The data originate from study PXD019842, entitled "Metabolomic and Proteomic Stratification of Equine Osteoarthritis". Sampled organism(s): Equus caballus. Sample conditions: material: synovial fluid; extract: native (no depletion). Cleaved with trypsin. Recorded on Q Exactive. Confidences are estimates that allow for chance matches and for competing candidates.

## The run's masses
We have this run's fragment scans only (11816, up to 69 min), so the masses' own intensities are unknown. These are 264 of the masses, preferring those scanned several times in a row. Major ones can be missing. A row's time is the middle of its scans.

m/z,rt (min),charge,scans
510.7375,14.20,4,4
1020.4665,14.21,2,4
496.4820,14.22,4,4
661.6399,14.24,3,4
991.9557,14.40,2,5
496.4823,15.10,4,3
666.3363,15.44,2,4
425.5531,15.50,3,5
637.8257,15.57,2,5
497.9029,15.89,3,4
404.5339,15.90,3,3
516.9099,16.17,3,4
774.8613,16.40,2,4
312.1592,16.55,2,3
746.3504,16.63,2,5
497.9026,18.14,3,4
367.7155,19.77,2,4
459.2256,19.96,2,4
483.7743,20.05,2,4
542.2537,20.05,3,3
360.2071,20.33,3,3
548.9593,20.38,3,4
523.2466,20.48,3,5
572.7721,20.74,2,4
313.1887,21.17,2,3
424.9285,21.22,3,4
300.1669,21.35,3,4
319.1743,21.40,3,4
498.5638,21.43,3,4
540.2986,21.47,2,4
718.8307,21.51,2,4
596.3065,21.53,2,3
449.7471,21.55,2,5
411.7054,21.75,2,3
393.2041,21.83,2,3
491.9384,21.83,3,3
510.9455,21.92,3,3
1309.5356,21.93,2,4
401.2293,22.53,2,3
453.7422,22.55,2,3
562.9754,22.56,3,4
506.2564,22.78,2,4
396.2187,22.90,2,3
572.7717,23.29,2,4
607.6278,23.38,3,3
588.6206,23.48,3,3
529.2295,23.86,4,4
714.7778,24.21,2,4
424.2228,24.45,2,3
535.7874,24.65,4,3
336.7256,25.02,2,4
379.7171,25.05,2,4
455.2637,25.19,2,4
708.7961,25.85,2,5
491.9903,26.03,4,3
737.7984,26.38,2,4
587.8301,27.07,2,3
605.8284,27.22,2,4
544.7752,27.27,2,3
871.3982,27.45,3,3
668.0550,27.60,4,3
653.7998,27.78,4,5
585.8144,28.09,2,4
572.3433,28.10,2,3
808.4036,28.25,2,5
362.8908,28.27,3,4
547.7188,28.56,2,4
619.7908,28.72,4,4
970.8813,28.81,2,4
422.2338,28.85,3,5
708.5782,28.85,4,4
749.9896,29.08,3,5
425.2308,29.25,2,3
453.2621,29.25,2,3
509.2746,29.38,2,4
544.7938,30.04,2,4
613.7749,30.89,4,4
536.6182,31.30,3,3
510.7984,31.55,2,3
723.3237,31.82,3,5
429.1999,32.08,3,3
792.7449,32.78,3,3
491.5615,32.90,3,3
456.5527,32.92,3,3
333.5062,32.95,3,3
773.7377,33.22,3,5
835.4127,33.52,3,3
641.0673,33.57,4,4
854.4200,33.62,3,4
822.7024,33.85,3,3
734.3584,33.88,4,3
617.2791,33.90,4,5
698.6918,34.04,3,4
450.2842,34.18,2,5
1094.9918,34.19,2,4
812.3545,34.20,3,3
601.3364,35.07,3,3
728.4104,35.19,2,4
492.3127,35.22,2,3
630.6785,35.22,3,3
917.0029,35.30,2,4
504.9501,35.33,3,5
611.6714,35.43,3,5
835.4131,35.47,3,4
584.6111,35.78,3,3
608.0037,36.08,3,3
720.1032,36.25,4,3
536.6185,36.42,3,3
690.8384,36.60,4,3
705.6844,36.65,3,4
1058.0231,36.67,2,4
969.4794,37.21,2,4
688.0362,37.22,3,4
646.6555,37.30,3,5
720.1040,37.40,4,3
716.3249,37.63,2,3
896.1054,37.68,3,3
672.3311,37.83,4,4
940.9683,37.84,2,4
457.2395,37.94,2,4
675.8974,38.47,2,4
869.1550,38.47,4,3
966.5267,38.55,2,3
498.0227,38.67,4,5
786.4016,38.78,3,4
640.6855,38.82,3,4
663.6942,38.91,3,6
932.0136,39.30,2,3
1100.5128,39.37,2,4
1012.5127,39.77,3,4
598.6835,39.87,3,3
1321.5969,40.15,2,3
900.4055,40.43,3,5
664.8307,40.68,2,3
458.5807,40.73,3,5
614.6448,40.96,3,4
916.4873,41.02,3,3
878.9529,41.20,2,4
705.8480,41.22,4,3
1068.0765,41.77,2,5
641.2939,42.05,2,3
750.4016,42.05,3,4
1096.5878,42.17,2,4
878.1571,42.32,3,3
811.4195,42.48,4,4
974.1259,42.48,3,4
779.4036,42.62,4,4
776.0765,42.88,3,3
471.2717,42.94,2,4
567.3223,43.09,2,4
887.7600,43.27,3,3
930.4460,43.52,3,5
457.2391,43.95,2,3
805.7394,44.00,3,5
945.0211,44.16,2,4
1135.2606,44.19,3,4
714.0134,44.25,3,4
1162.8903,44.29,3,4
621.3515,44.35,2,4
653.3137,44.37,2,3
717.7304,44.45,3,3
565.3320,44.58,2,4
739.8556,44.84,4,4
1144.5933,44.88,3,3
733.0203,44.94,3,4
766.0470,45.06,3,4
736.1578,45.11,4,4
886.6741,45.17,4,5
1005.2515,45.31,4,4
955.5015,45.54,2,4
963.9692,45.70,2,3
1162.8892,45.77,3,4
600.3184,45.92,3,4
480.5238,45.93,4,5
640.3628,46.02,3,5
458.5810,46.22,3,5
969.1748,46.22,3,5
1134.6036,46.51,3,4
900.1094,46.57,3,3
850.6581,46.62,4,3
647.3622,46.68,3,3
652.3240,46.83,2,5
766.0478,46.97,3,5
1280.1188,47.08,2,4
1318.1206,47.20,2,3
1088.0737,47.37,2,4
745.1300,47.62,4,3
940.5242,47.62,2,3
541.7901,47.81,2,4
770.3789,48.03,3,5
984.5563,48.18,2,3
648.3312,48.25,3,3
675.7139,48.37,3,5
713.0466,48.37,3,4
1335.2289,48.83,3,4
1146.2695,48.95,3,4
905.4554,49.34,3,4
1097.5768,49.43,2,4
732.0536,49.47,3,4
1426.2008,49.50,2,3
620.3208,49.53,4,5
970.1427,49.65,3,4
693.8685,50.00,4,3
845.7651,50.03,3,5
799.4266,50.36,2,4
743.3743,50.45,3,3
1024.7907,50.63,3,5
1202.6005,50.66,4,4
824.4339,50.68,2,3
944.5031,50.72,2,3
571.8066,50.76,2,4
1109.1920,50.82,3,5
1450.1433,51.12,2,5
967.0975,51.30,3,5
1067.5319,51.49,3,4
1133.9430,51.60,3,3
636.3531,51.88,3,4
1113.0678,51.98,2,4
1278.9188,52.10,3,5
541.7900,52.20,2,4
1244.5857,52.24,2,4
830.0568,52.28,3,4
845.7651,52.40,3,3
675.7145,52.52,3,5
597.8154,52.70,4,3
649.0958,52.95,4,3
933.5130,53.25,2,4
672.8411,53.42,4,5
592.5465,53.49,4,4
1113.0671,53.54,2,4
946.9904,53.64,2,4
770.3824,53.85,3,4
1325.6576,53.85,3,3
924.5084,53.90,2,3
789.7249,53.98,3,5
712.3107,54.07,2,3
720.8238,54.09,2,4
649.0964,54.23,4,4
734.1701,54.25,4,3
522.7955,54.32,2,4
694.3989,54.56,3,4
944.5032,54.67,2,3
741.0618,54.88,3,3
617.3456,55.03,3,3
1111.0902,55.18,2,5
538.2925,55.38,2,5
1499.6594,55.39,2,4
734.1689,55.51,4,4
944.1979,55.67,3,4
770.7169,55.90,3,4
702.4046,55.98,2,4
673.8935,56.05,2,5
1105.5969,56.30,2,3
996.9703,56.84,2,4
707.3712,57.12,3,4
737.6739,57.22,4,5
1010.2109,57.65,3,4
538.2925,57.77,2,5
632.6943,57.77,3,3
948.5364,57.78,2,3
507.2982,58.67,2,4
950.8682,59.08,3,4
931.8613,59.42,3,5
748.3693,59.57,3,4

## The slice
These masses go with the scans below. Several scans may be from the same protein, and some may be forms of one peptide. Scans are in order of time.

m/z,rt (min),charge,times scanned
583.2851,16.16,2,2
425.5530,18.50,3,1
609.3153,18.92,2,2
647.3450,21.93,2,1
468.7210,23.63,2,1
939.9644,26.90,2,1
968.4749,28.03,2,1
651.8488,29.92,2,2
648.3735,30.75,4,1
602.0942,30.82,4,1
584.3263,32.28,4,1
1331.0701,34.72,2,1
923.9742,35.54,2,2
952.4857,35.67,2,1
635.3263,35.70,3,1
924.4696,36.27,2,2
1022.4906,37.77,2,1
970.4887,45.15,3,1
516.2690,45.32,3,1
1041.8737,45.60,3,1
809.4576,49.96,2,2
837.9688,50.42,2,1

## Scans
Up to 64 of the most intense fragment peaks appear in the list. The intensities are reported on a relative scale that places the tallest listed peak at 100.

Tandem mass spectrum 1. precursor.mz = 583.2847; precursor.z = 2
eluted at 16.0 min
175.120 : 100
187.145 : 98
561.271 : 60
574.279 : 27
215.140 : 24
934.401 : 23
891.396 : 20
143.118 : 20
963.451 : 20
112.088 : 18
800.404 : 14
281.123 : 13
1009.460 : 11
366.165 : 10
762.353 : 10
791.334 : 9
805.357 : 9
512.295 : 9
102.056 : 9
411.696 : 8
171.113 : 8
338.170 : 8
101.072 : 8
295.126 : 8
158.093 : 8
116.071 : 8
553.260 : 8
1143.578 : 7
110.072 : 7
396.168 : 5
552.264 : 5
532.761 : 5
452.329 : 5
Fragment matches: 175.12: y1 | 512.30: y4 | 800.40: y7 | 532.76: y9 2+ | 215.14: b2 | 366.17: b3 | 791.33: b7 | 396.17: b7 2+ | 158.09: y1-NH3 | 934.40: y8-NH3 | 187.15: a2 | 338.17: a3 | 574.28: parent-H2O 2+ | 110.07: immonium H | 112.09: immonium R-NH3
Best match: TLESSNHVTR, carrying a sodium ion in place of a proton (+21.982 Da) at an undetermined site - 0.90
From: Alpha-2-macroglobulin (A2M, F6RI47)

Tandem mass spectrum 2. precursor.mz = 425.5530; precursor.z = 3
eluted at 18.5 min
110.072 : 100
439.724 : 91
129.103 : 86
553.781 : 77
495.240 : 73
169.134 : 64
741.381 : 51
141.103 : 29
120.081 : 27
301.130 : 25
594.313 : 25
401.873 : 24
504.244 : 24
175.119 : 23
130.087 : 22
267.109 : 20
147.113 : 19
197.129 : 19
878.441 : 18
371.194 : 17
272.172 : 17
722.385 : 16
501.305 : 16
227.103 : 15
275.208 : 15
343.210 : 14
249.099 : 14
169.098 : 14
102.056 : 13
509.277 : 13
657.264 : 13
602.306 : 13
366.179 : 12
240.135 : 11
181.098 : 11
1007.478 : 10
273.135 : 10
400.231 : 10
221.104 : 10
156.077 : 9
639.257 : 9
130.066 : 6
Fragment matches: 175.12: y1 | 272.17: y2 | 400.23: y3 | 594.31: y4 | 741.38: y5 | 371.19: y5 2+ | 878.44: y6 | 439.72: y6 2+ | 1007.48: y7 | 504.24: y7 2+ | 553.78: y8 2+ | 602.31: y9 2+ | 401.87: y9 3+ | 169.10: b2 | 495.24: y7-H2O 2+ | 141.10: a2 | 169.13: internal PV-CO | 197.13: internal PV | 249.10: internal EH-H2O | 267.11: internal EH | 366.18: internal VEH | 102.06: immonium E | 110.07: immonium H | 120.08: immonium F
Best match: APVEHFH[Carbamidomethyl]QPR - 0.90
From: Alpha-2-macroglobulin (A2M, F6RI47)

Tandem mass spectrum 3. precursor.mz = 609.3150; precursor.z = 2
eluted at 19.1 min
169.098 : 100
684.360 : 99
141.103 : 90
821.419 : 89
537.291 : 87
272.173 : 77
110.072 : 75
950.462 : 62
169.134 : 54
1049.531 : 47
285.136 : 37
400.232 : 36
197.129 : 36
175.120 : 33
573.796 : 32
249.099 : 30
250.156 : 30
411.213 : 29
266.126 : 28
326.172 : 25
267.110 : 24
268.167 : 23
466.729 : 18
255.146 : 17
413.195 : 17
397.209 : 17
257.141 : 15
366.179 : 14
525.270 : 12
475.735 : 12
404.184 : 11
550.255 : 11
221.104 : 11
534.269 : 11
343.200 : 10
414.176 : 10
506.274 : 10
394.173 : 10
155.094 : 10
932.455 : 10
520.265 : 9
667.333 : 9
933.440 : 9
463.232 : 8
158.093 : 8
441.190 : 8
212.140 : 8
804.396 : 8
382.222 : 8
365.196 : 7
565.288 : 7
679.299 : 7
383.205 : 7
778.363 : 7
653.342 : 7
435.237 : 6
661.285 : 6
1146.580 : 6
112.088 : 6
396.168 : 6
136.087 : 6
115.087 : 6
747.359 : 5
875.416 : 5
Relative to scan 2, this peptide measures about 57.02 Da lighter. Recurring here: scan 2's b2, y1, y2 and y3. Moved by the same mass, divided by the ion's charge: scan 2's y4 to 537.29, y5 to 684.36, y6 to 821.42, y6 2+ to 411.21, y7 to 950.46.
Fragment matches: 175.12: y1 | 272.17: y2 | 400.23: y3 | 537.29: y4 | 684.36: y5 | 821.42: y6 | 411.21: y6 2+ | 950.46: y7 | 475.74: y7 2+ | 1049.53: y8 | 525.27: y8 2+ | 1146.58: y9 | 573.80: y9 2+ | 169.10: b2 | 268.17: b3 | 397.21: b4 | 534.27: b5 | 158.09: y1-NH3 | 255.15: y2-NH3 | 382.22: y3-H2O | 383.21: y3-NH3 | 520.27: y4-NH3 | 667.33: y5-NH3 | 804.40: y6-NH3 | 932.46: y7-H2O | 933.44: y7-NH3 | 466.73: y7-H2O 2+ | 565.29: y9-NH3 2+ | 250.16: b3-H2O | 141.10: a2 | 506.27: a5 | 169.13: internal PV-CO | 197.13: internal PV | 249.10: internal EH-H2O | 257.14: internal HF-CO | 266.13: internal HQ | 267.11: internal EH | 285.14: internal HF | 326.17: internal PVE | 366.18: internal VEH | 396.17: internal EHF-H2O | 413.20: internal FHQ | 414.18: internal EHF | 463.23: internal PVEH | 550.26: internal HFHQ | 747.36: internal PVEHFH | 110.07: immonium H | 112.09: immonium R-NH3
Best match: APVEHFHQPR - 0.99
From: Alpha-2-macroglobulin (A2M, F6RI47)

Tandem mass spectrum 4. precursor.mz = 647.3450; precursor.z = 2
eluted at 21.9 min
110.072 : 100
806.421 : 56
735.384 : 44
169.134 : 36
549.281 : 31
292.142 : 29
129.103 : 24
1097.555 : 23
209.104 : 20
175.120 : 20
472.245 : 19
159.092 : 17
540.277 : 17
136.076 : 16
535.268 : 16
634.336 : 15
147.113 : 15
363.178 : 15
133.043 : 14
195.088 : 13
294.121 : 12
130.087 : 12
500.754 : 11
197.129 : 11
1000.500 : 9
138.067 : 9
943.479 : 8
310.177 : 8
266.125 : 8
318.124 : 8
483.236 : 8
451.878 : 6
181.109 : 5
Fragment matches: 175.12: y1 | 535.27: y4 | 634.34: y5 | 735.38: y6 | 806.42: y7 | 943.48: y8 | 472.25: y8 2+ | 1000.50: y9 | 500.75: y9 2+ | 1097.56: y10 | 549.28: y10 2+ | 197.13: b2 | 318.12: y2-NH3 | 540.28: y10-H2O 2+ | 169.13: a2 | 181.11: internal HA-CO | 195.09: internal GH | 209.10: internal HA | 266.13: internal GHA | 292.14: internal PGH | 363.18: internal PGHA | 110.07: immonium H | 133.04: immonium C(cam)
Best match: PVPGHATVTVC[Carbamidomethyl]R - 0.99
From: Alpha-2-macroglobulin (A2M, F6RI47)

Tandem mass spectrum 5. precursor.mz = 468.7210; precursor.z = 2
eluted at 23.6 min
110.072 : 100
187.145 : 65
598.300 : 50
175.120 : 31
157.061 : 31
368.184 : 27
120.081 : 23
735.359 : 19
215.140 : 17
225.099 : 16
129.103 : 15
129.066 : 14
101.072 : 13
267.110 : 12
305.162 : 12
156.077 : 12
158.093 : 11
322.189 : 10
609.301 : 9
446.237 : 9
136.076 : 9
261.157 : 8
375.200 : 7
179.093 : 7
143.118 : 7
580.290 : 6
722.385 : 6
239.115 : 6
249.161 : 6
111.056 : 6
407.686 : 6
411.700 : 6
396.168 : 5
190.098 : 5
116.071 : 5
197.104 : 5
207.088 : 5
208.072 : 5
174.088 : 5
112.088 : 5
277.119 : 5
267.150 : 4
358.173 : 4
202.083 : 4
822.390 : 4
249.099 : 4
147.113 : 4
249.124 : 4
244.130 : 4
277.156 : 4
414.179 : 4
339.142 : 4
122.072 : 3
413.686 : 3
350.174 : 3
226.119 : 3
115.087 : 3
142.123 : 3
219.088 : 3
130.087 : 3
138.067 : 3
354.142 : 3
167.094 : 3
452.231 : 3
Fragment matches: 175.12: y1 | 322.19: y2 | 598.30: y4 | 735.36: y5 | 368.18: y5 2+ | 822.39: y6 | 411.70: y6 2+ | 202.08: b2 | 339.14: b3 | 158.09: y1-NH3 | 305.16: y2-NH3 | 452.23: y3-NH3 | 580.29: y4-H2O | 174.09: a2 | 197.10: internal SH-CO | 207.09: internal SH-H2O | 225.10: internal SH | 239.12: internal HE-CO | 249.10: internal HE-H2O | 249.12: internal EF-CO | 267.11: internal HE | 277.12: internal EF | 354.14: internal SHE | 396.17: internal HEF-H2O | 414.18: internal HEF | 110.07: immonium H | 112.09: immonium R-NH3 | 120.08: immonium F
Best match: [Carbamidomethyl]-GSHEFFR - 0.90
From: Alpha-2-macroglobulin (A2M, F6RI47)

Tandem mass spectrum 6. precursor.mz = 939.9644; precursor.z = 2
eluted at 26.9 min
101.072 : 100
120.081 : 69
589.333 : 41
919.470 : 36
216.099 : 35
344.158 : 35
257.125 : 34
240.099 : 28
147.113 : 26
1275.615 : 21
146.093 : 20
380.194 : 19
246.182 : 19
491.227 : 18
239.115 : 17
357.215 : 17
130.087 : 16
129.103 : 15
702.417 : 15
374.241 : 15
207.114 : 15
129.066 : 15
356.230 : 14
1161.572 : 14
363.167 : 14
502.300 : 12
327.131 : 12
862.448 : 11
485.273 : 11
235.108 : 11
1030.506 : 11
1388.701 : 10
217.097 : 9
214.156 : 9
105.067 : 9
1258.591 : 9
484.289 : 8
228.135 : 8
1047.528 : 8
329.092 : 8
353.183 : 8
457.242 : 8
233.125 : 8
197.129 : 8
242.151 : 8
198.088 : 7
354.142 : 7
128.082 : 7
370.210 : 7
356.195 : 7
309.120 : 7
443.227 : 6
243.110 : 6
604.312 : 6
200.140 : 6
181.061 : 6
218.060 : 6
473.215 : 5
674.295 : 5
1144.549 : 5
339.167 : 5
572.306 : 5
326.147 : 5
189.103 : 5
Fragment matches: 147.11: y1 | 246.18: y2 | 374.24: y3 | 502.30: y4 | 589.33: y5 | 702.42: y6 | 862.45: y7 | 919.47: y8 | 1047.53: y9 | 1161.57: y10 | 1275.62: y11 | 1388.70: y12 | 235.11: b2 | 363.17: b3 | 491.23: b4 | 604.31: b5 | 129.10: y1-H2O | 130.09: y1-NH3 | 356.23: y3-H2O | 357.22: y3-NH3 | 484.29: y4-H2O | 485.27: y4-NH3 | 572.31: y5-NH3 | 1030.51: y9-NH3 | 1144.55: y10-NH3 | 1258.59: y11-NH3 | 217.10: b2-H2O | 473.22: b4-H2O | 207.11: a2 | 198.09: internal SQ-H2O | 200.14: internal LN-CO | 214.16: internal QL-CO | 216.10: internal SQ | 218.06: internal GC[Carbamidomethyl] | 228.14: internal LN | 242.15: internal QL | 243.11: internal NQ | 257.13: internal QQ | 326.15: internal SQQ-H2O | 344.16: internal SQQ | 356.20: internal QLN | 370.21: internal QQL | 443.23: internal SQQV | 457.24: internal SQQL | 101.07: immonium Q | 120.08: immonium F
Best match: FSQQLNNQGC[Carbamidomethyl]LSQQVK - 0.99
From: Alpha-2-macroglobulin (A2M, F6RI47)

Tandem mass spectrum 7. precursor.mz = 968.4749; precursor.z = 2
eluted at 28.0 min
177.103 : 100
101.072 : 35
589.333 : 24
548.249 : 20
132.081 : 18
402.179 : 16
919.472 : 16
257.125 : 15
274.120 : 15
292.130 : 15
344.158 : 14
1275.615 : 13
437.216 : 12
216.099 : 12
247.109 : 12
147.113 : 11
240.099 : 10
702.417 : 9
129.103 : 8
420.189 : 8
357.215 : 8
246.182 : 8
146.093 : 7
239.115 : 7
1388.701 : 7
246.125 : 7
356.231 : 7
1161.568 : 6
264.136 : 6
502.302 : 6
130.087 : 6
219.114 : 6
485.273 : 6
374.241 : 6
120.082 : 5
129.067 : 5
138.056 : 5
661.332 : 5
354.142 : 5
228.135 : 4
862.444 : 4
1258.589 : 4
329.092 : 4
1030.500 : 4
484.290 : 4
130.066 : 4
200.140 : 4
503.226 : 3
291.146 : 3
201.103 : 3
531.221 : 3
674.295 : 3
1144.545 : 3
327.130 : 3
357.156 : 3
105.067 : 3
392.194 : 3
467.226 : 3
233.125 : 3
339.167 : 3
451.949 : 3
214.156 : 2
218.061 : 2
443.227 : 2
Compared with scan 6, this peptide measures about 57.02 Da heavier. The peaks in common include scan 6's y4, y5, y6, y7, y8, y10, y11 and y12. Moved by the same mass: scan 6's b2 to 292.13, b3 to 420.19, b4 to 548.25, b5 to 661.33.
Fragment matches: 147.11: y1 | 246.18: y2 | 374.24: y3 | 502.30: y4 | 589.33: y5 | 702.42: y6 | 862.44: y7 | 919.47: y8 | 1161.57: y10 | 1275.62: y11 | 1388.70: y12 | 292.13: b2 | 420.19: b3 | 548.25: b4 | 661.33: b5 | 129.10: y1-H2O | 130.09: y1-NH3 | 356.23: y3-H2O | 357.22: y3-NH3 | 484.29: y4-H2O | 485.27: y4-NH3 | 1030.50: y9-NH3 | 1144.55: y10-NH3 | 1258.59: y11-NH3 | 274.12: b2-H2O | 402.18: b3-H2O | 531.22: b4-NH3 | 177.10: a1 | 264.14: a2 | 392.19: a3 | 200.14: internal LN-CO | 216.10: internal SQ | 218.06: internal GC[Carbamidomethyl] | 228.14: internal LN | 257.13: internal QQ | 344.16: internal SQQ | 443.23: internal SQQV | 101.07: immonium Q | 120.08: immonium F
Best match: [Carbamidomethyl]-FSQQLNNQGC[Carbamidomethyl]LSQQVK - 0.65
From: Alpha-2-macroglobulin (A2M, F6RI47), if the peptide is right

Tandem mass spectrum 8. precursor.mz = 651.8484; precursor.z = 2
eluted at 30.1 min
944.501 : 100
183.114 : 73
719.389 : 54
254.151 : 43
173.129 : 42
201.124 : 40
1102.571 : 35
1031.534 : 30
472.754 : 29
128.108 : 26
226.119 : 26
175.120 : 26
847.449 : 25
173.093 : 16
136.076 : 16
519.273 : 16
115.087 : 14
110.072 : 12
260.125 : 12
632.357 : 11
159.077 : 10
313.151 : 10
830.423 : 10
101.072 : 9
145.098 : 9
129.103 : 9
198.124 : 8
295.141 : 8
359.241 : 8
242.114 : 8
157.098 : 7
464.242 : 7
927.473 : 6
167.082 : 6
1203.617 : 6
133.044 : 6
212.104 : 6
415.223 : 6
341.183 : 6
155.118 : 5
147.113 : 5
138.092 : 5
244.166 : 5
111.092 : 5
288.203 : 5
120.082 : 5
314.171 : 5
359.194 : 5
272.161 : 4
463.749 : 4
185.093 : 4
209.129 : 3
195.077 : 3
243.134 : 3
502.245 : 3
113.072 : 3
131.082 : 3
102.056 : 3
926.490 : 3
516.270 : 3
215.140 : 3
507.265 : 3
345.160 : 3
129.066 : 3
Fragment matches: 175.12: y1 | 288.20: y2 | 359.24: y3 | 519.27: y4 | 632.36: y5 | 719.39: y6 | 847.45: y7 | 944.50: y8 | 472.75: y8 2+ | 1031.53: y9 | 516.27: y9 2+ | 1102.57: y10 | 1203.62: y11 | 201.12: b2 | 272.16: b3 | 359.19: b4 | 502.25: y4-NH3 | 830.42: y7-NH3 | 415.22: y7-H2O 2+ | 926.49: y8-H2O | 927.47: y8-NH3 | 463.75: y8-H2O 2+ | 464.24: y8-NH3 2+ | 507.27: y9-H2O 2+ | 183.11: b2-H2O | 254.15: b3-H2O | 341.18: b4-H2O | 173.13: a2 | 244.17: a3 | 131.08: internal AS-CO | 145.10: internal TA-CO | 157.10: internal SP-CO | 159.08: internal AS | 167.08: internal SP-H2O | 173.09: internal TA | 185.09: internal SP | 198.12: internal PQ-CO | 226.12: internal PQ | 242.11: internal TAS-H2O | 260.13: internal TAS | 295.14: internal SPQ-H2O | 313.15: internal SPQ | 345.16: internal LC[Carbamidomethyl]A | 101.07: immonium Q | 133.04: immonium C(cam)
Best match: VTASPQSLC[Carbamidomethyl]ALR - 0.99
From: Alpha-2-macroglobulin (A2M, F6RI47)

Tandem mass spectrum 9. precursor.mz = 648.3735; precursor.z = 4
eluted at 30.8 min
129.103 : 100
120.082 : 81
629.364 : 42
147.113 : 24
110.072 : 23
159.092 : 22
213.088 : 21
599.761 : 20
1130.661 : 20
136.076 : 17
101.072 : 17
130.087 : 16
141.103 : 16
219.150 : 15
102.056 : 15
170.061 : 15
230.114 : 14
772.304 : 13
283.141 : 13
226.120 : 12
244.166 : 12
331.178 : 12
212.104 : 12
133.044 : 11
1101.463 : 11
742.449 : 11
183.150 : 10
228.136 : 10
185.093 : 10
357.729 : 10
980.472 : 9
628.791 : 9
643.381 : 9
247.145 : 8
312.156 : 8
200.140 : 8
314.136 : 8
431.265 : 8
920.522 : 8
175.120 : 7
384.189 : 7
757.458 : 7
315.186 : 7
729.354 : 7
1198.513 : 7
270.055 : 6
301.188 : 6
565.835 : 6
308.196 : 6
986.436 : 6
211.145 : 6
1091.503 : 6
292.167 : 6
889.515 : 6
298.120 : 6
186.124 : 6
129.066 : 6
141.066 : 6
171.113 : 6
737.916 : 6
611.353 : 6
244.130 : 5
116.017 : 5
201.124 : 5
Fragment matches: 147.11: y1 | 629.36: y6 | 315.19: y6 2+ | 757.46: y7 | 920.52: y8 | 1130.66: y10 | 565.84: y10 2+ | 737.92: y13 2+ | 186.12: b1 | 643.38: b5 | 742.45: b6 | 889.52: b7 | 129.10: y1-H2O | 130.09: y1-NH3 | 611.35: y6-H2O | 283.14: internal PGQ | 384.19: internal PGQT | 101.07: immonium Q | 102.06: immonium E | 120.08: immonium F | 136.08: immonium Y
Best match: [Carbamidomethyl]-KKESLVFVQTDKPIYKPGQTVK - 0.15 / K[Carbamidomethyl]KESLVFVQTDKPIYKPGQTVK - 0.15 / KK[Carbamidomethyl]ESLVFVQTDKPIYKPGQTVK - 0.05
Too few site-determining ions to place the modification firmly.
From: Alpha-2-macroglobulin (A2M, F6RI47), if the peptide is right

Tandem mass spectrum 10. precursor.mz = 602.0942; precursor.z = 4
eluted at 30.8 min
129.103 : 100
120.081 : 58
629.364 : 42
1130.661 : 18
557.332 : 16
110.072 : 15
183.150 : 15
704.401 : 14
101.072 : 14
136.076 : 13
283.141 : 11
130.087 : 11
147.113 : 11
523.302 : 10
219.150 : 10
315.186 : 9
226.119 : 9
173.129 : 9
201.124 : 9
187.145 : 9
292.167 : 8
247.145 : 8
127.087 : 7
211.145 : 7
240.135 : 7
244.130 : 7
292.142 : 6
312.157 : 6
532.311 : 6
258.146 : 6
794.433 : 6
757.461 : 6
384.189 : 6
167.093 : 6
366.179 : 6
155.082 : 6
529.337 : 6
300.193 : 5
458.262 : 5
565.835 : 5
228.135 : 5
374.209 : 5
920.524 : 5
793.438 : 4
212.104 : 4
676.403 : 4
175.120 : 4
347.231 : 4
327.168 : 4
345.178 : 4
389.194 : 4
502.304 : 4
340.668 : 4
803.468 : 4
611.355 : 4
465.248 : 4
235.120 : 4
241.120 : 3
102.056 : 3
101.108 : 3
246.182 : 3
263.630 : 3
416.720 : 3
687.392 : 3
Fragment matches: 147.11: y1 | 246.18: y2 | 347.23: y3 | 532.31: y5 | 629.36: y6 | 315.19: y6 2+ | 757.46: y7 | 920.52: y8 | 1130.66: y10 | 565.84: y10 2+ | 687.39: y12 2+ | 258.15: b2 | 345.18: b3 | 458.26: b4 | 557.33: b5 | 704.40: b6 | 803.47: b7 | 129.10: y1-H2O | 130.09: y1-NH3 | 611.36: y6-H2O | 793.44: y14-NH3 2+ | 240.14: b2-H2O | 241.12: b2-NH3 | 327.17: b3-H2O | 101.11: a1 | 529.34: a5 | 676.40: a6 | 127.09: internal PG-CO | 155.08: internal PG | 173.13: internal SL-CO | 183.15: internal PI-CO | 201.12: internal SL | 211.15: internal PI | 219.15: internal VF-CO | 228.14: internal VQ | 244.13: internal DK | 247.15: internal VF | 283.14: internal PGQ | 292.17: internal YK | 300.19: internal SLV | 374.21: internal PIY | 384.19: internal PGQT | 502.30: internal KPIY | 101.07: immonium Q | 102.06: immonium E | 120.08: immonium F | 136.08: immonium Y
Best match: KESLVFVQTDKPIYKPGQTVK - 0.99
From: Alpha-2-macroglobulin (A2M, F6RI47)

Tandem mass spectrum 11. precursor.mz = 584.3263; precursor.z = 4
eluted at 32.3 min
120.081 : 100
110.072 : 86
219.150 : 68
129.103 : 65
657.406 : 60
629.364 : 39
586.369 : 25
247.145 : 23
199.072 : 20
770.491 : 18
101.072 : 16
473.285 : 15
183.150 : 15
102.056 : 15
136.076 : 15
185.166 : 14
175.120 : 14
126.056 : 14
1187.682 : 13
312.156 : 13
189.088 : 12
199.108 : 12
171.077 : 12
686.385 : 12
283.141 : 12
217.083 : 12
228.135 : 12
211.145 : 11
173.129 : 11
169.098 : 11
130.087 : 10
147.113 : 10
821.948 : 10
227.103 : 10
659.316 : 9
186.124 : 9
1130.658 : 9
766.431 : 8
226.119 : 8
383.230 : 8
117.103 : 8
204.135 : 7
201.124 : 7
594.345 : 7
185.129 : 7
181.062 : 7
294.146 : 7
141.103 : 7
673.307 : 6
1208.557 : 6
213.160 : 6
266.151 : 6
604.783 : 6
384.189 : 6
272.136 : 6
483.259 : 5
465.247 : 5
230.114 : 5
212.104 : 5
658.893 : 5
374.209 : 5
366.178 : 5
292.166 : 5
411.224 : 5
Fragment matches: 147.11: y1 | 629.36: y6 | 1187.68: y10 | 594.35: y10 2+ | 766.43: y13 2+ | 217.08: b2 | 129.10: y1-H2O | 130.09: y1-NH3 | 821.95: y14-NH3 2+ | 199.07: b2-H2O | 312.16: b3-H2O | 411.22: b4-H2O | 102.06: a1 | 189.09: a2 | 283.14: internal PGQ | 374.21: internal PIY | 384.19: internal PGQT | 483.26: internal PGQTV | 101.07: immonium Q | 120.08: immonium F | 136.08: immonium Y
Best match: ESLVFVQTDKPIYK[Carbamidomethyl]PGQTVK - 0.35
From: Alpha-2-macroglobulin (A2M, F6RI47), if the peptide is right

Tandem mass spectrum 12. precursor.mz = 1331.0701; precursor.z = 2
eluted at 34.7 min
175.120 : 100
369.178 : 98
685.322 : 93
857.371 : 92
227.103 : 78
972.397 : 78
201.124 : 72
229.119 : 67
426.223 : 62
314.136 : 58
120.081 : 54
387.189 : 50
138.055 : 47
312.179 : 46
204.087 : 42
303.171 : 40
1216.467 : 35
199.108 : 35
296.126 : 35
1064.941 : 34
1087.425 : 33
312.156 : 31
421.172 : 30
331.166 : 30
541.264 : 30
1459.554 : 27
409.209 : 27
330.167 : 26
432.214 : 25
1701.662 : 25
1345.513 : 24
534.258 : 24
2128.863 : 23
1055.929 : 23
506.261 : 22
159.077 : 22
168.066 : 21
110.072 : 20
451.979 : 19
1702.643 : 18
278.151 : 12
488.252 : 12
Fragment matches: 175.12: y1 | 312.18: y2 | 426.22: y3 | 685.32: y5 | 857.37: y7 | 972.40: y8 | 1087.43: y9 | 1216.47: y10 | 1345.51: y11 | 1459.55: y12 | 1701.66: y14 | 229.12: b2 | 330.17: b3 | 387.19: b4 | 534.26: b5 | 1055.93: y18-NH3 2+ | 312.16: b3-H2O | 369.18: b4-H2O | 201.12: a2 | 506.26: a5 | 159.08: internal TG | 199.11: internal PE-CO | 227.10: internal PE | 296.13: internal PES-H2O | 314.14: internal PES | 541.26: internal PESLN | 110.07: immonium H | 120.08: immonium F
Best match: DLTGFPESLNQNEEDDGDC[Carbamidomethyl]VNHR - 0.99
From: Alpha-2-macroglobulin (A2M, F6RI47)

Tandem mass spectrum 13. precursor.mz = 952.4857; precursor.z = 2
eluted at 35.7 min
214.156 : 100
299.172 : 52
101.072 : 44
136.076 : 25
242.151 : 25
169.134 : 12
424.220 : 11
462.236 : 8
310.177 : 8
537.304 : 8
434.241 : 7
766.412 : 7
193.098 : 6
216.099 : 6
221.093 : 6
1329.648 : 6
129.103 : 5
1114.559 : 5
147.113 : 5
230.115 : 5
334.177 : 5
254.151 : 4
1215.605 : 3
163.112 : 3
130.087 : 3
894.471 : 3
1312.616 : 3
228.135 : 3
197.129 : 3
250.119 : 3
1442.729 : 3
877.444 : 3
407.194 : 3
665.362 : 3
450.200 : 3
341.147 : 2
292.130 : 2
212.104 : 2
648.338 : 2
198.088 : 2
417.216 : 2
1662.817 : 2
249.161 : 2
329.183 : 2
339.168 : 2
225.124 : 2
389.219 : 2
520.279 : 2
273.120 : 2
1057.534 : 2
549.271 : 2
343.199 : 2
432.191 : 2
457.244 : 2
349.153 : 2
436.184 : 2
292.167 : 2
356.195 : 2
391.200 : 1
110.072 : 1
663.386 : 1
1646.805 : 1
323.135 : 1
Fragment matches: 147.11: y1 | 310.18: y2 | 424.22: y3 | 537.30: y4 | 665.36: y5 | 766.41: y6 | 894.47: y7 | 1057.53: y8 | 1114.56: y9 | 1215.61: y10 | 1329.65: y11 | 1442.73: y12 | 1662.82: y14 | 242.15: b2 | 299.17: b3 | 462.24: b4 | 129.10: y1-H2O | 130.09: y1-NH3 | 292.17: y2-H2O | 407.19: y3-NH3 | 520.28: y4-NH3 | 648.34: y5-NH3 | 877.44: y7-NH3 | 549.27: y9-NH3 2+ | 1312.62: y11-NH3 | 101.07: a1 | 214.16: a2 | 434.24: a4 | 193.10: internal GY-CO | 198.09: internal NT-H2O | 212.10: internal QT-H2O | 216.10: internal NT | 221.09: internal GY | 228.14: internal LN | 230.12: internal QT | 273.12: internal NTG | 292.13: internal YQ | 329.18: internal LNT | 334.18: internal IGY | 343.20: internal TQL | 349.15: internal GYQ | 356.20: internal QLN | 391.20: internal YLN | 436.18: internal NTGY | 450.20: internal TGYQ | 457.24: internal TQLN | 136.08: immonium Y
Best match: [Carbamidomethyl]-AIGYLNTGYQTQLNYK - 0.75
From: Alpha-2-macroglobulin (A2M, F6RI47), if the peptide is right

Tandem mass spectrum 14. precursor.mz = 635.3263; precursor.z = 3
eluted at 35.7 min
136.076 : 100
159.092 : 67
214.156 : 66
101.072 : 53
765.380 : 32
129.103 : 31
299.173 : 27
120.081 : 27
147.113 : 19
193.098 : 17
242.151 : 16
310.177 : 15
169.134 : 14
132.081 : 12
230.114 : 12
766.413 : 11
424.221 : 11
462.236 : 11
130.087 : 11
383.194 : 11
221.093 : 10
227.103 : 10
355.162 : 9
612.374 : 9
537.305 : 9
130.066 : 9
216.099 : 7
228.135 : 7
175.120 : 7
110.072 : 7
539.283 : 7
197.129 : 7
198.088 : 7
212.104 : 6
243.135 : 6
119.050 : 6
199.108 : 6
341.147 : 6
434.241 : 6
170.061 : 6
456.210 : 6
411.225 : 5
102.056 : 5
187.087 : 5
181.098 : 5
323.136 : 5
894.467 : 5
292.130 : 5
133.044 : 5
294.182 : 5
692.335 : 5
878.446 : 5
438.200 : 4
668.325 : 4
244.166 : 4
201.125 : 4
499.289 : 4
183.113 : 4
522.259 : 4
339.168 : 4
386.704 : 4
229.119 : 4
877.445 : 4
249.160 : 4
Fragment matches: 147.11: y1 | 310.18: y2 | 424.22: y3 | 537.31: y4 | 766.41: y6 | 894.47: y7 | 242.15: b2 | 299.17: b3 | 462.24: b4 | 129.10: y1-H2O | 130.09: y1-NH3 | 877.45: y7-NH3 | 101.07: a1 | 214.16: a2 | 434.24: a4 | 193.10: internal GY-CO | 198.09: internal NT-H2O | 212.10: internal QT-H2O | 216.10: internal NT | 221.09: internal GY | 228.14: internal LN | 230.11: internal QT | 292.13: internal YQ | 136.08: immonium Y
Best match: [Carbamidomethyl]-AIGYLNTGYQTQLNYK - 0.70
From: Alpha-2-macroglobulin (A2M, F6RI47), if the peptide is right

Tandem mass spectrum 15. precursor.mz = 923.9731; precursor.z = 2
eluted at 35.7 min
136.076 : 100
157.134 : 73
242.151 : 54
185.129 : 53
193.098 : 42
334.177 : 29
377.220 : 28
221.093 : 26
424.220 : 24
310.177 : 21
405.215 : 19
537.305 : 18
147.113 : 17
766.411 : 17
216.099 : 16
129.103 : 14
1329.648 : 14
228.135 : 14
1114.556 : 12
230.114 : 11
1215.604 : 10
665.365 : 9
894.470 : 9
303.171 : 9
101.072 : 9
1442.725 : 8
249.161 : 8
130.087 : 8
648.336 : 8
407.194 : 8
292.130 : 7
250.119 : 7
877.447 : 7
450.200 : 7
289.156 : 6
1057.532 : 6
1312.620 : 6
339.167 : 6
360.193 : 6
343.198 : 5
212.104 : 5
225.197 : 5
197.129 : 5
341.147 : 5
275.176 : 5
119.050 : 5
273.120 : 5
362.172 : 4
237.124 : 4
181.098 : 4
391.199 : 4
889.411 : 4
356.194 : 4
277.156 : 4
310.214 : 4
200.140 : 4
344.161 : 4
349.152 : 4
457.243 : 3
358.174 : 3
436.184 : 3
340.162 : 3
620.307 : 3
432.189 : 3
Fragment matches: 147.11: y1 | 310.18: y2 | 424.22: y3 | 537.31: y4 | 665.37: y5 | 766.41: y6 | 894.47: y7 | 1057.53: y8 | 1114.56: y9 | 1215.60: y10 | 1329.65: y11 | 1442.73: y12 | 185.13: b2 | 242.15: b3 | 405.22: b4 | 129.10: y1-H2O | 130.09: y1-NH3 | 407.19: y3-NH3 | 648.34: y5-NH3 | 877.45: y7-NH3 | 1312.62: y11-NH3 | 157.13: a2 | 377.22: a4 | 193.10: internal GY-CO | 200.14: internal LN-CO | 212.10: internal QT-H2O | 216.10: internal NT | 221.09: internal GY | 228.14: internal LN | 230.11: internal QT | 249.16: internal YL-CO | 273.12: internal NTG | 277.16: internal YL | 292.13: internal YQ | 334.18: internal IGY | 340.16: internal QTQ-H2O | 343.20: internal TQL | 349.15: internal GYQ | 356.19: internal QLN | 358.17: internal QTQ | 391.20: internal YLN | 436.18: internal NTGY | 450.20: internal TGYQ | 457.24: internal TQLN | 101.07: immonium Q | 136.08: immonium Y
Best match: AIGYLNTGYQTQLNYK - 0.99
From: Alpha-2-macroglobulin (A2M, F6RI47)

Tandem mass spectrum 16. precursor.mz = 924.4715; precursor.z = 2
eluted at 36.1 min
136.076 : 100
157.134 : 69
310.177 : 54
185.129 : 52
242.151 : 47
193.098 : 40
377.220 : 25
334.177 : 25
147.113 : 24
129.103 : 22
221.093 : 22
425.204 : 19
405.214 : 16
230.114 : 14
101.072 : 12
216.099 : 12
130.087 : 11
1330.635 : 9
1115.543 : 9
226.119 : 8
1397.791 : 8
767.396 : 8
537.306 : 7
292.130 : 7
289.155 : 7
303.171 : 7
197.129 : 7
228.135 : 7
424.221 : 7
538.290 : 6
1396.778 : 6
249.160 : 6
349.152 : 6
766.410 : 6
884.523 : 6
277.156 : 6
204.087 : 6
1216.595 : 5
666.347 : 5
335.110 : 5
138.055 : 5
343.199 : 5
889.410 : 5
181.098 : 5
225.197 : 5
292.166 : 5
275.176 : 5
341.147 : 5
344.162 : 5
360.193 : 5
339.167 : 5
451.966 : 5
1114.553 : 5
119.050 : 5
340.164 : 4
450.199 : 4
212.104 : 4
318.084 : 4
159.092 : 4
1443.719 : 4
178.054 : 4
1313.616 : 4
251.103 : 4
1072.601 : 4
Against scan 15, the neutral mass is about 1.00 Da heavier. Recurring here: that scan's b2, b3, b4, y1 and y2. Shifted by that mass: scan 15's y4 to 538.29, y5 to 666.35, y6 to 767.40, y9 to 1115.54, y10 to 1216.60.
Fragment matches: 147.11: y1 | 310.18: y2 | 425.20: y3 | 538.29: y4 | 666.35: y5 | 767.40: y6 | 1115.54: y9 | 1216.60: y10 | 1330.64: y11 | 1443.72: y12 | 185.13: b2 | 242.15: b3 | 405.21: b4 | 129.10: y1-H2O | 130.09: y1-NH3 | 292.17: y2-H2O | 1313.62: y11-NH3 | 157.13: a2 | 377.22: a4 | 193.10: internal GY-CO | 212.10: internal QT-H2O | 216.10: internal NT | 221.09: internal GY | 228.14: internal LN | 230.11: internal QT | 249.16: internal YL-CO | 277.16: internal YL | 292.13: internal YQ | 334.18: internal IGY | 343.20: internal TQL | 349.15: internal GYQ | 450.20: internal TGYQ | 101.07: immonium Q | 136.08: immonium Y
Best match: AIGYLNTGYQTQLN[Deamidated]YK - 0.98
From: Alpha-2-macroglobulin (A2M, F6RI47)

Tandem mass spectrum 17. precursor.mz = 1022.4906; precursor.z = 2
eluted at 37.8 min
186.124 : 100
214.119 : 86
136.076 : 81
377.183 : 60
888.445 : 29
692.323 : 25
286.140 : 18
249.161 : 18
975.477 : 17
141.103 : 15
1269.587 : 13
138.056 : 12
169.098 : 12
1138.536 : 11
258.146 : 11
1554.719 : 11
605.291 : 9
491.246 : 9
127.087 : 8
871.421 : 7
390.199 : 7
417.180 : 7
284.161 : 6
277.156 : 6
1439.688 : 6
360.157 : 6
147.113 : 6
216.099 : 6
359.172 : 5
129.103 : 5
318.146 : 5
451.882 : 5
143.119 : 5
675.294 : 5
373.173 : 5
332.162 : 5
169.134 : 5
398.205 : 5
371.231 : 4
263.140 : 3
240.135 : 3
Fragment matches: 147.11: y1 | 390.20: y3 | 491.25: y4 | 692.32: y6 | 888.45: y8 | 975.48: y9 | 1138.54: y10 | 1269.59: y11 | 1554.72: y14 | 214.12: b2 | 377.18: b3 | 605.29: b5 | 1439.69: b13 | 129.10: y1-H2O | 258.15: y2-H2O | 373.17: y3-NH3 | 675.29: y6-NH3 | 871.42: y8-NH3 | 359.17: b3-H2O | 360.16: b3-NH3 | 186.12: a2 | 216.10: internal NT | 249.16: internal YI-CO | 263.14: internal VY | 277.16: internal YI | 284.16: internal SPV | 286.14: internal IN[Deamidated]G | 398.21: internal PVSN | 417.18: internal N[Deamidated]GIM | 136.08: immonium Y
Best match: NVYIN[Deamidated]GIMYSPVSNTNEK - 0.99
From: Alpha-2-macroglobulin (A2M, F6RI47)

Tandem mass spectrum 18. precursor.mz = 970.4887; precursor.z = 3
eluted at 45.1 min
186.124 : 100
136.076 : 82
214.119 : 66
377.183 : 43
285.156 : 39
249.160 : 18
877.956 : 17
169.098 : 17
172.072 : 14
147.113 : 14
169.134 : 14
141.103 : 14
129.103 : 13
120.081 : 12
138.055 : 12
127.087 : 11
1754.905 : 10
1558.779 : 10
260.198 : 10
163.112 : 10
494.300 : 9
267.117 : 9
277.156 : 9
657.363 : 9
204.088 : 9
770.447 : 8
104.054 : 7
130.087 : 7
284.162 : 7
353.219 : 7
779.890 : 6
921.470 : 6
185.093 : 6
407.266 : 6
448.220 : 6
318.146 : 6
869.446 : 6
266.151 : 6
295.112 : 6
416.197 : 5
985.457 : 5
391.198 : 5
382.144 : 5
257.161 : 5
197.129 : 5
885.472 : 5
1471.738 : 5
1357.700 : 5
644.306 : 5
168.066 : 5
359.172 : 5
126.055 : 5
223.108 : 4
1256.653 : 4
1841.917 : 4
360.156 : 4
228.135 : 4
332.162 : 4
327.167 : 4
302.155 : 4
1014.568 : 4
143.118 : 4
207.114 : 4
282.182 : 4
Against scan 17, this peptide measures about 865.48 Da heavier. The peaks in common include scan 17's b2, b3 and y1.
Fragment matches: 147.11: y1 | 260.20: y2 | 407.27: y3 | 494.30: y4 | 657.36: y5 | 770.45: y6 | 885.47: y7 | 1256.65: y10 | 1357.70: y11 | 1471.74: y12 | 1558.78: y13 | 779.89: y13 2+ | 1754.91: y15 | 877.96: y15 2+ | 1841.92: y16 | 921.47: y16 2+ | 214.12: b2 | 377.18: b3 | 129.10: y1-H2O | 130.09: y1-NH3 | 869.45: y15-NH3 2+ | 359.17: b3-H2O | 360.16: b3-NH3 | 644.31: b6-NH3 | 186.12: a2 | 169.13: internal PV-CO | 172.07: internal NG | 185.09: internal SP | 197.13: internal PV | 228.14: internal IN | 249.16: internal YI-CO | 266.15: internal SPV-H2O | 267.12: internal MY-CO | 277.16: internal YI | 284.16: internal SPV | 285.16: internal ING | 295.11: internal MY | 302.16: internal GIM | 382.14: internal MYS | 391.20: internal YIN | 416.20: internal NGIM | 448.22: internal YING | 104.05: immonium M | 120.08: immonium F | 136.08: immonium Y
Best match: NVYINGIMYSPVSNTNEKDIYSFLK - 0.99
From: Alpha-2-macroglobulin (A2M, F6RI47)

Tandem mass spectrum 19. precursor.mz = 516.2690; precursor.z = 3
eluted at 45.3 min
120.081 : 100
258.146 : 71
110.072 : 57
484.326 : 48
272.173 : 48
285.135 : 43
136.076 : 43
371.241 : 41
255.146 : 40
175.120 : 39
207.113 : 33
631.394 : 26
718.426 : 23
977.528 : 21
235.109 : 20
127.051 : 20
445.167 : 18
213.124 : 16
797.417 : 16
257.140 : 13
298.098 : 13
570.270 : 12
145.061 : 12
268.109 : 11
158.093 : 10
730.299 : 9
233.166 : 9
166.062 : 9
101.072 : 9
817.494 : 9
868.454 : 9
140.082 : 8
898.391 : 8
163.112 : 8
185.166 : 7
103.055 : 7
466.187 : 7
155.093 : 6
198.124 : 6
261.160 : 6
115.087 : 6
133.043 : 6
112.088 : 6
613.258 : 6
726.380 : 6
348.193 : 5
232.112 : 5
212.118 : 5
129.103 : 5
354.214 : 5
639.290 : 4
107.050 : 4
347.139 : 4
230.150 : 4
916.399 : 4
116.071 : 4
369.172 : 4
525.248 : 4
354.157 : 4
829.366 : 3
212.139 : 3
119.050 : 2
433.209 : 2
Fragment matches: 175.12: y1 | 272.17: y2 | 371.24: y3 | 484.33: y4 | 631.39: y5 | 718.43: y6 | 817.49: y7 | 977.53: y8 | 433.21: b3 | 570.27: b4 | 730.30: b5 | 829.37: b6 | 916.40: b7 | 158.09: y1-NH3 | 255.15: y2-NH3 | 354.21: y3-NH3 | 898.39: b7-H2O | 145.06: a1 | 258.15: a2 | 207.11: internal SF-CO | 233.17: internal LF-CO | 235.11: internal SF | 257.14: internal FH-CO | 261.16: internal LF | 285.14: internal FH | 298.10: internal HC[Carbamidomethyl] | 347.14: internal C[Carbamidomethyl]VS | 348.19: internal SFI | 445.17: internal FHC[Carbamidomethyl] | 110.07: immonium H | 112.09: immonium R-NH3 | 120.08: immonium F | 133.04: immonium C(cam)
Best match: [Carbamidomethyl]-DLFHC[Carbamidomethyl]VSFIVPR - 0.45 / D[Carbamidomethyl]LFHC[Carbamidomethyl]VSFIVPR - 0.10 / DLFH[Carbamidomethyl]C[Carbamidomethyl]VSFIVPR - 0.10
Too few site-determining ions to place the modification firmly.
From: Alpha-2-macroglobulin (A2M, F6RI47), if the peptide is right

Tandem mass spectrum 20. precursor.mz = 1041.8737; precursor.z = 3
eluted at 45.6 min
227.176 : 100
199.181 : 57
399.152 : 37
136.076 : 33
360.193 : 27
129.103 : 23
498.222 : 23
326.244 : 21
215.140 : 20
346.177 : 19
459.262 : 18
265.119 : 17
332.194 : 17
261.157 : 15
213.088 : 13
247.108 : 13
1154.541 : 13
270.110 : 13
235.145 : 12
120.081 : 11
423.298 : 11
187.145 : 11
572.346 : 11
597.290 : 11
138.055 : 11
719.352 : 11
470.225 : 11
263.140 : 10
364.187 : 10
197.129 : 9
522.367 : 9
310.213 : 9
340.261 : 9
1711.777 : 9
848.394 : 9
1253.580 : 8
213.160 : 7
Fragment matches: 261.16: y2 | 332.19: y3 | 719.35: y6 | 848.39: y7 | 1253.58: y10 | 1154.54: y21 2+ | 227.18: b2 | 326.24: b3 | 129.10: y1-H2O | 572.35: b5-H2O | 199.18: a2 | 187.15: internal TI-CO | 197.13: internal TI-H2O | 213.09: internal PD | 213.16: internal LV | 215.14: internal TI | 235.15: internal VY-CO | 247.11: internal YT-H2O | 263.14: internal VY | 265.12: internal YT | 270.11: internal PDG | 346.18: internal VYT-H2O | 364.19: internal VYT | 399.15: internal PDGE | 498.22: internal PDGEV | 597.29: internal PDGEVV | 136.08: immonium Y
Best match: LLVYTILPDGEVVGDSAKYEIENC[Carbamidomethyl]LANK - 0.90
From: Alpha-2-macroglobulin (A2M, F6RI47)

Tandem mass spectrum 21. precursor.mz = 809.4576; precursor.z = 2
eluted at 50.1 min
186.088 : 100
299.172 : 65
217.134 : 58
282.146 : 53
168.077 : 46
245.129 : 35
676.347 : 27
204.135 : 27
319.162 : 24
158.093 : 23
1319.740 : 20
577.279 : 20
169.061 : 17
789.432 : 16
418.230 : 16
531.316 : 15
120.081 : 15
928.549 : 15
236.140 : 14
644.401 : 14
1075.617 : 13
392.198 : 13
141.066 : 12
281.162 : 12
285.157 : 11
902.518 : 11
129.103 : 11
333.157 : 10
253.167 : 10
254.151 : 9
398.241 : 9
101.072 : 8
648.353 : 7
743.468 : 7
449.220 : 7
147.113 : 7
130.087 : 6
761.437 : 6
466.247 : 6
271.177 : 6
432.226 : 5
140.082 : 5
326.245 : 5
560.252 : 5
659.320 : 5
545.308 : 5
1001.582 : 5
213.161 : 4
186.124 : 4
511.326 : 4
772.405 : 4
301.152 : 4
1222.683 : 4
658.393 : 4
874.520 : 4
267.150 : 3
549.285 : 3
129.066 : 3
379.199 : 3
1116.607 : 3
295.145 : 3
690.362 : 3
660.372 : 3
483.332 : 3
Fragment matches: 147.11: y1 | 204.14: y2 | 319.16: y3 | 418.23: y4 | 531.32: y5 | 644.40: y6 | 743.47: y7 | 928.55: y9 | 1075.62: y10 | 1222.68: y11 | 1319.74: y12 | 660.37: y12 2+ | 186.09: b2 | 299.17: b3 | 690.36: b6 | 129.10: y1-H2O | 130.09: y1-NH3 | 186.12: y2-H2O | 301.15: y3-H2O | 168.08: b2-H2O | 169.06: b2-NH3 | 281.16: b3-H2O | 282.15: b3-NH3 | 379.20: b4-NH3 | 101.07: a1 | 158.09: a2 | 271.18: a3 | 213.16: internal VL | 217.13: internal PF-CO | 245.13: internal PF | 267.15: internal FF-CO | 285.16: internal GQV | 295.15: internal FF | 326.25: internal VLL | 333.16: internal FGQ | 392.20: internal PFF | 398.24: internal GQVL | 432.23: internal FGQV | 449.22: internal PFFG | 577.28: internal PFFGQ | 676.35: internal PFFGQV | 120.08: immonium F
Best match: QGIPFFGQVLLVDGK - 0.99
From: Alpha-2-macroglobulin (A2M, F6RI47)

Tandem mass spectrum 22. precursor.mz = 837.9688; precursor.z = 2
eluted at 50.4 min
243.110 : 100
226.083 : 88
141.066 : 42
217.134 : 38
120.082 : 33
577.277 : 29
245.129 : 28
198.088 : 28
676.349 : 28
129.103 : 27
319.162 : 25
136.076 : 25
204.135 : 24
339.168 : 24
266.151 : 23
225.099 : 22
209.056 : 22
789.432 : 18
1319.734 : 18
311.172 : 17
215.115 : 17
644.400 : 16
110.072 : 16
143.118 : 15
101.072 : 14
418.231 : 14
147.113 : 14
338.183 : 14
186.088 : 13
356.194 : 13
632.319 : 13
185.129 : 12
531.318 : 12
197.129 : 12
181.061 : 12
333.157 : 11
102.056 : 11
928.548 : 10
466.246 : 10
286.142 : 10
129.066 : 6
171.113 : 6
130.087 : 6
Relative to scan 21, the neutral mass is about 57.02 Da heavier. Shared peaks include that scan's y1, y2, y3, y4, y5, y6, y9 and y12. Moved by the same mass: that scan's b2 to 243.11, b3 to 356.19.
Fragment matches: 147.11: y1 | 204.14: y2 | 319.16: y3 | 418.23: y4 | 531.32: y5 | 644.40: y6 | 928.55: y9 | 1319.73: y12 | 186.09: b1 | 243.11: b2 | 356.19: b3 | 129.10: y1-H2O | 130.09: y1-NH3 | 225.10: b2-H2O | 226.08: b2-NH3 | 338.18: b3-H2O | 339.17: b3-NH3 | 215.12: a2 | 143.12: internal GI-CO | 171.11: internal GI | 217.13: internal PF-CO | 245.13: internal PF | 333.16: internal FGQ | 577.28: internal PFFGQ | 676.35: internal PFFGQV | 101.07: immonium Q | 120.08: immonium F
Best match: [Carbamidomethyl]-QGIPFFGQVLLVDGK - 0.60
From: Alpha-2-macroglobulin (A2M, F6RI47), if the peptide is right

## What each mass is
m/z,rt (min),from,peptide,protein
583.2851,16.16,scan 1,TLESSNHVTR with a sodium ion in place of a proton (+21.982 Da); the site is not settled,A2M
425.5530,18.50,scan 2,APVEHFH[Carbamidomethyl]QPR,A2M
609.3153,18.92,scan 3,APVEHFHQPR,A2M
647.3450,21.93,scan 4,PVPGHATVTVC[Carbamidomethyl]R,A2M
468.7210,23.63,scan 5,[Carbamidomethyl]-GSHEFFR,A2M
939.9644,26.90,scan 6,FSQQLNNQGC[Carbamidomethyl]LSQQVK,A2M
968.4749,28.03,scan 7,[Carbamidomethyl]-FSQQLNNQGC[Carbamidomethyl]LSQQVK (uncertain),"A2M, if the peptide is right"
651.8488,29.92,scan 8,VTASPQSLC[Carbamidomethyl]ALR,A2M
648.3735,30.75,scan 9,[Carbamidomethyl]-KKESLVFVQTDKPIYKPGQTVK (only a guess),"A2M, if the peptide is right"
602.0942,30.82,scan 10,KESLVFVQTDKPIYKPGQTVK,A2M
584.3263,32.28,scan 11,ESLVFVQTDKPIYK[Carbamidomethyl]PGQTVK (only a guess),"A2M, if the peptide is right"
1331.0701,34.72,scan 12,DLTGFPESLNQNEEDDGDC[Carbamidomethyl]VNHR,A2M
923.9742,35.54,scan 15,AIGYLNTGYQTQLNYK,A2M
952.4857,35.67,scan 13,[Carbamidomethyl]-AIGYLNTGYQTQLNYK (uncertain),"A2M, if the peptide is right"
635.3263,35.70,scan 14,[Carbamidomethyl]-AIGYLNTGYQTQLNYK (uncertain),"A2M, if the peptide is right"
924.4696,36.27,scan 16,AIGYLNTGYQTQLN[Deamidated]YK,A2M
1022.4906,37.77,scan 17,NVYIN[Deamidated]GIMYSPVSNTNEK,A2M
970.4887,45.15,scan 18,NVYINGIMYSPVSNTNEKDIYSFLK,A2M
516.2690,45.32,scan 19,[Carbamidomethyl]-DLFHC[Carbamidomethyl]VSFIVPR (only a guess),"A2M, if the peptide is right"
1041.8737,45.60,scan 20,LLVYTILPDGEVVGDSAKYEIENC[Carbamidomethyl]LANK,A2M
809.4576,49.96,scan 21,QGIPFFGQVLLVDGK,A2M
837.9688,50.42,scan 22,[Carbamidomethyl]-QGIPFFGQVLLVDGK (uncertain),"A2M, if the peptide is right"

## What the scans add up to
- Scans 1, 2, 3, 4, 5, 6, 8, 10, 12, 15, 16, 17, 18, 20 and 21: 13 peptides of Alpha-2-macroglobulin (A2M, F6RI47). These scans cover residues 125-145, 259-270, 290-305, 361-375, 540-567, 587-598, 626-673, 716-722, 1007-1022, 1194-1203 and 1400-1409 of its 1476 residues. Scans 7, 9, 11, 13, 14, 19 and 22 may belong here too.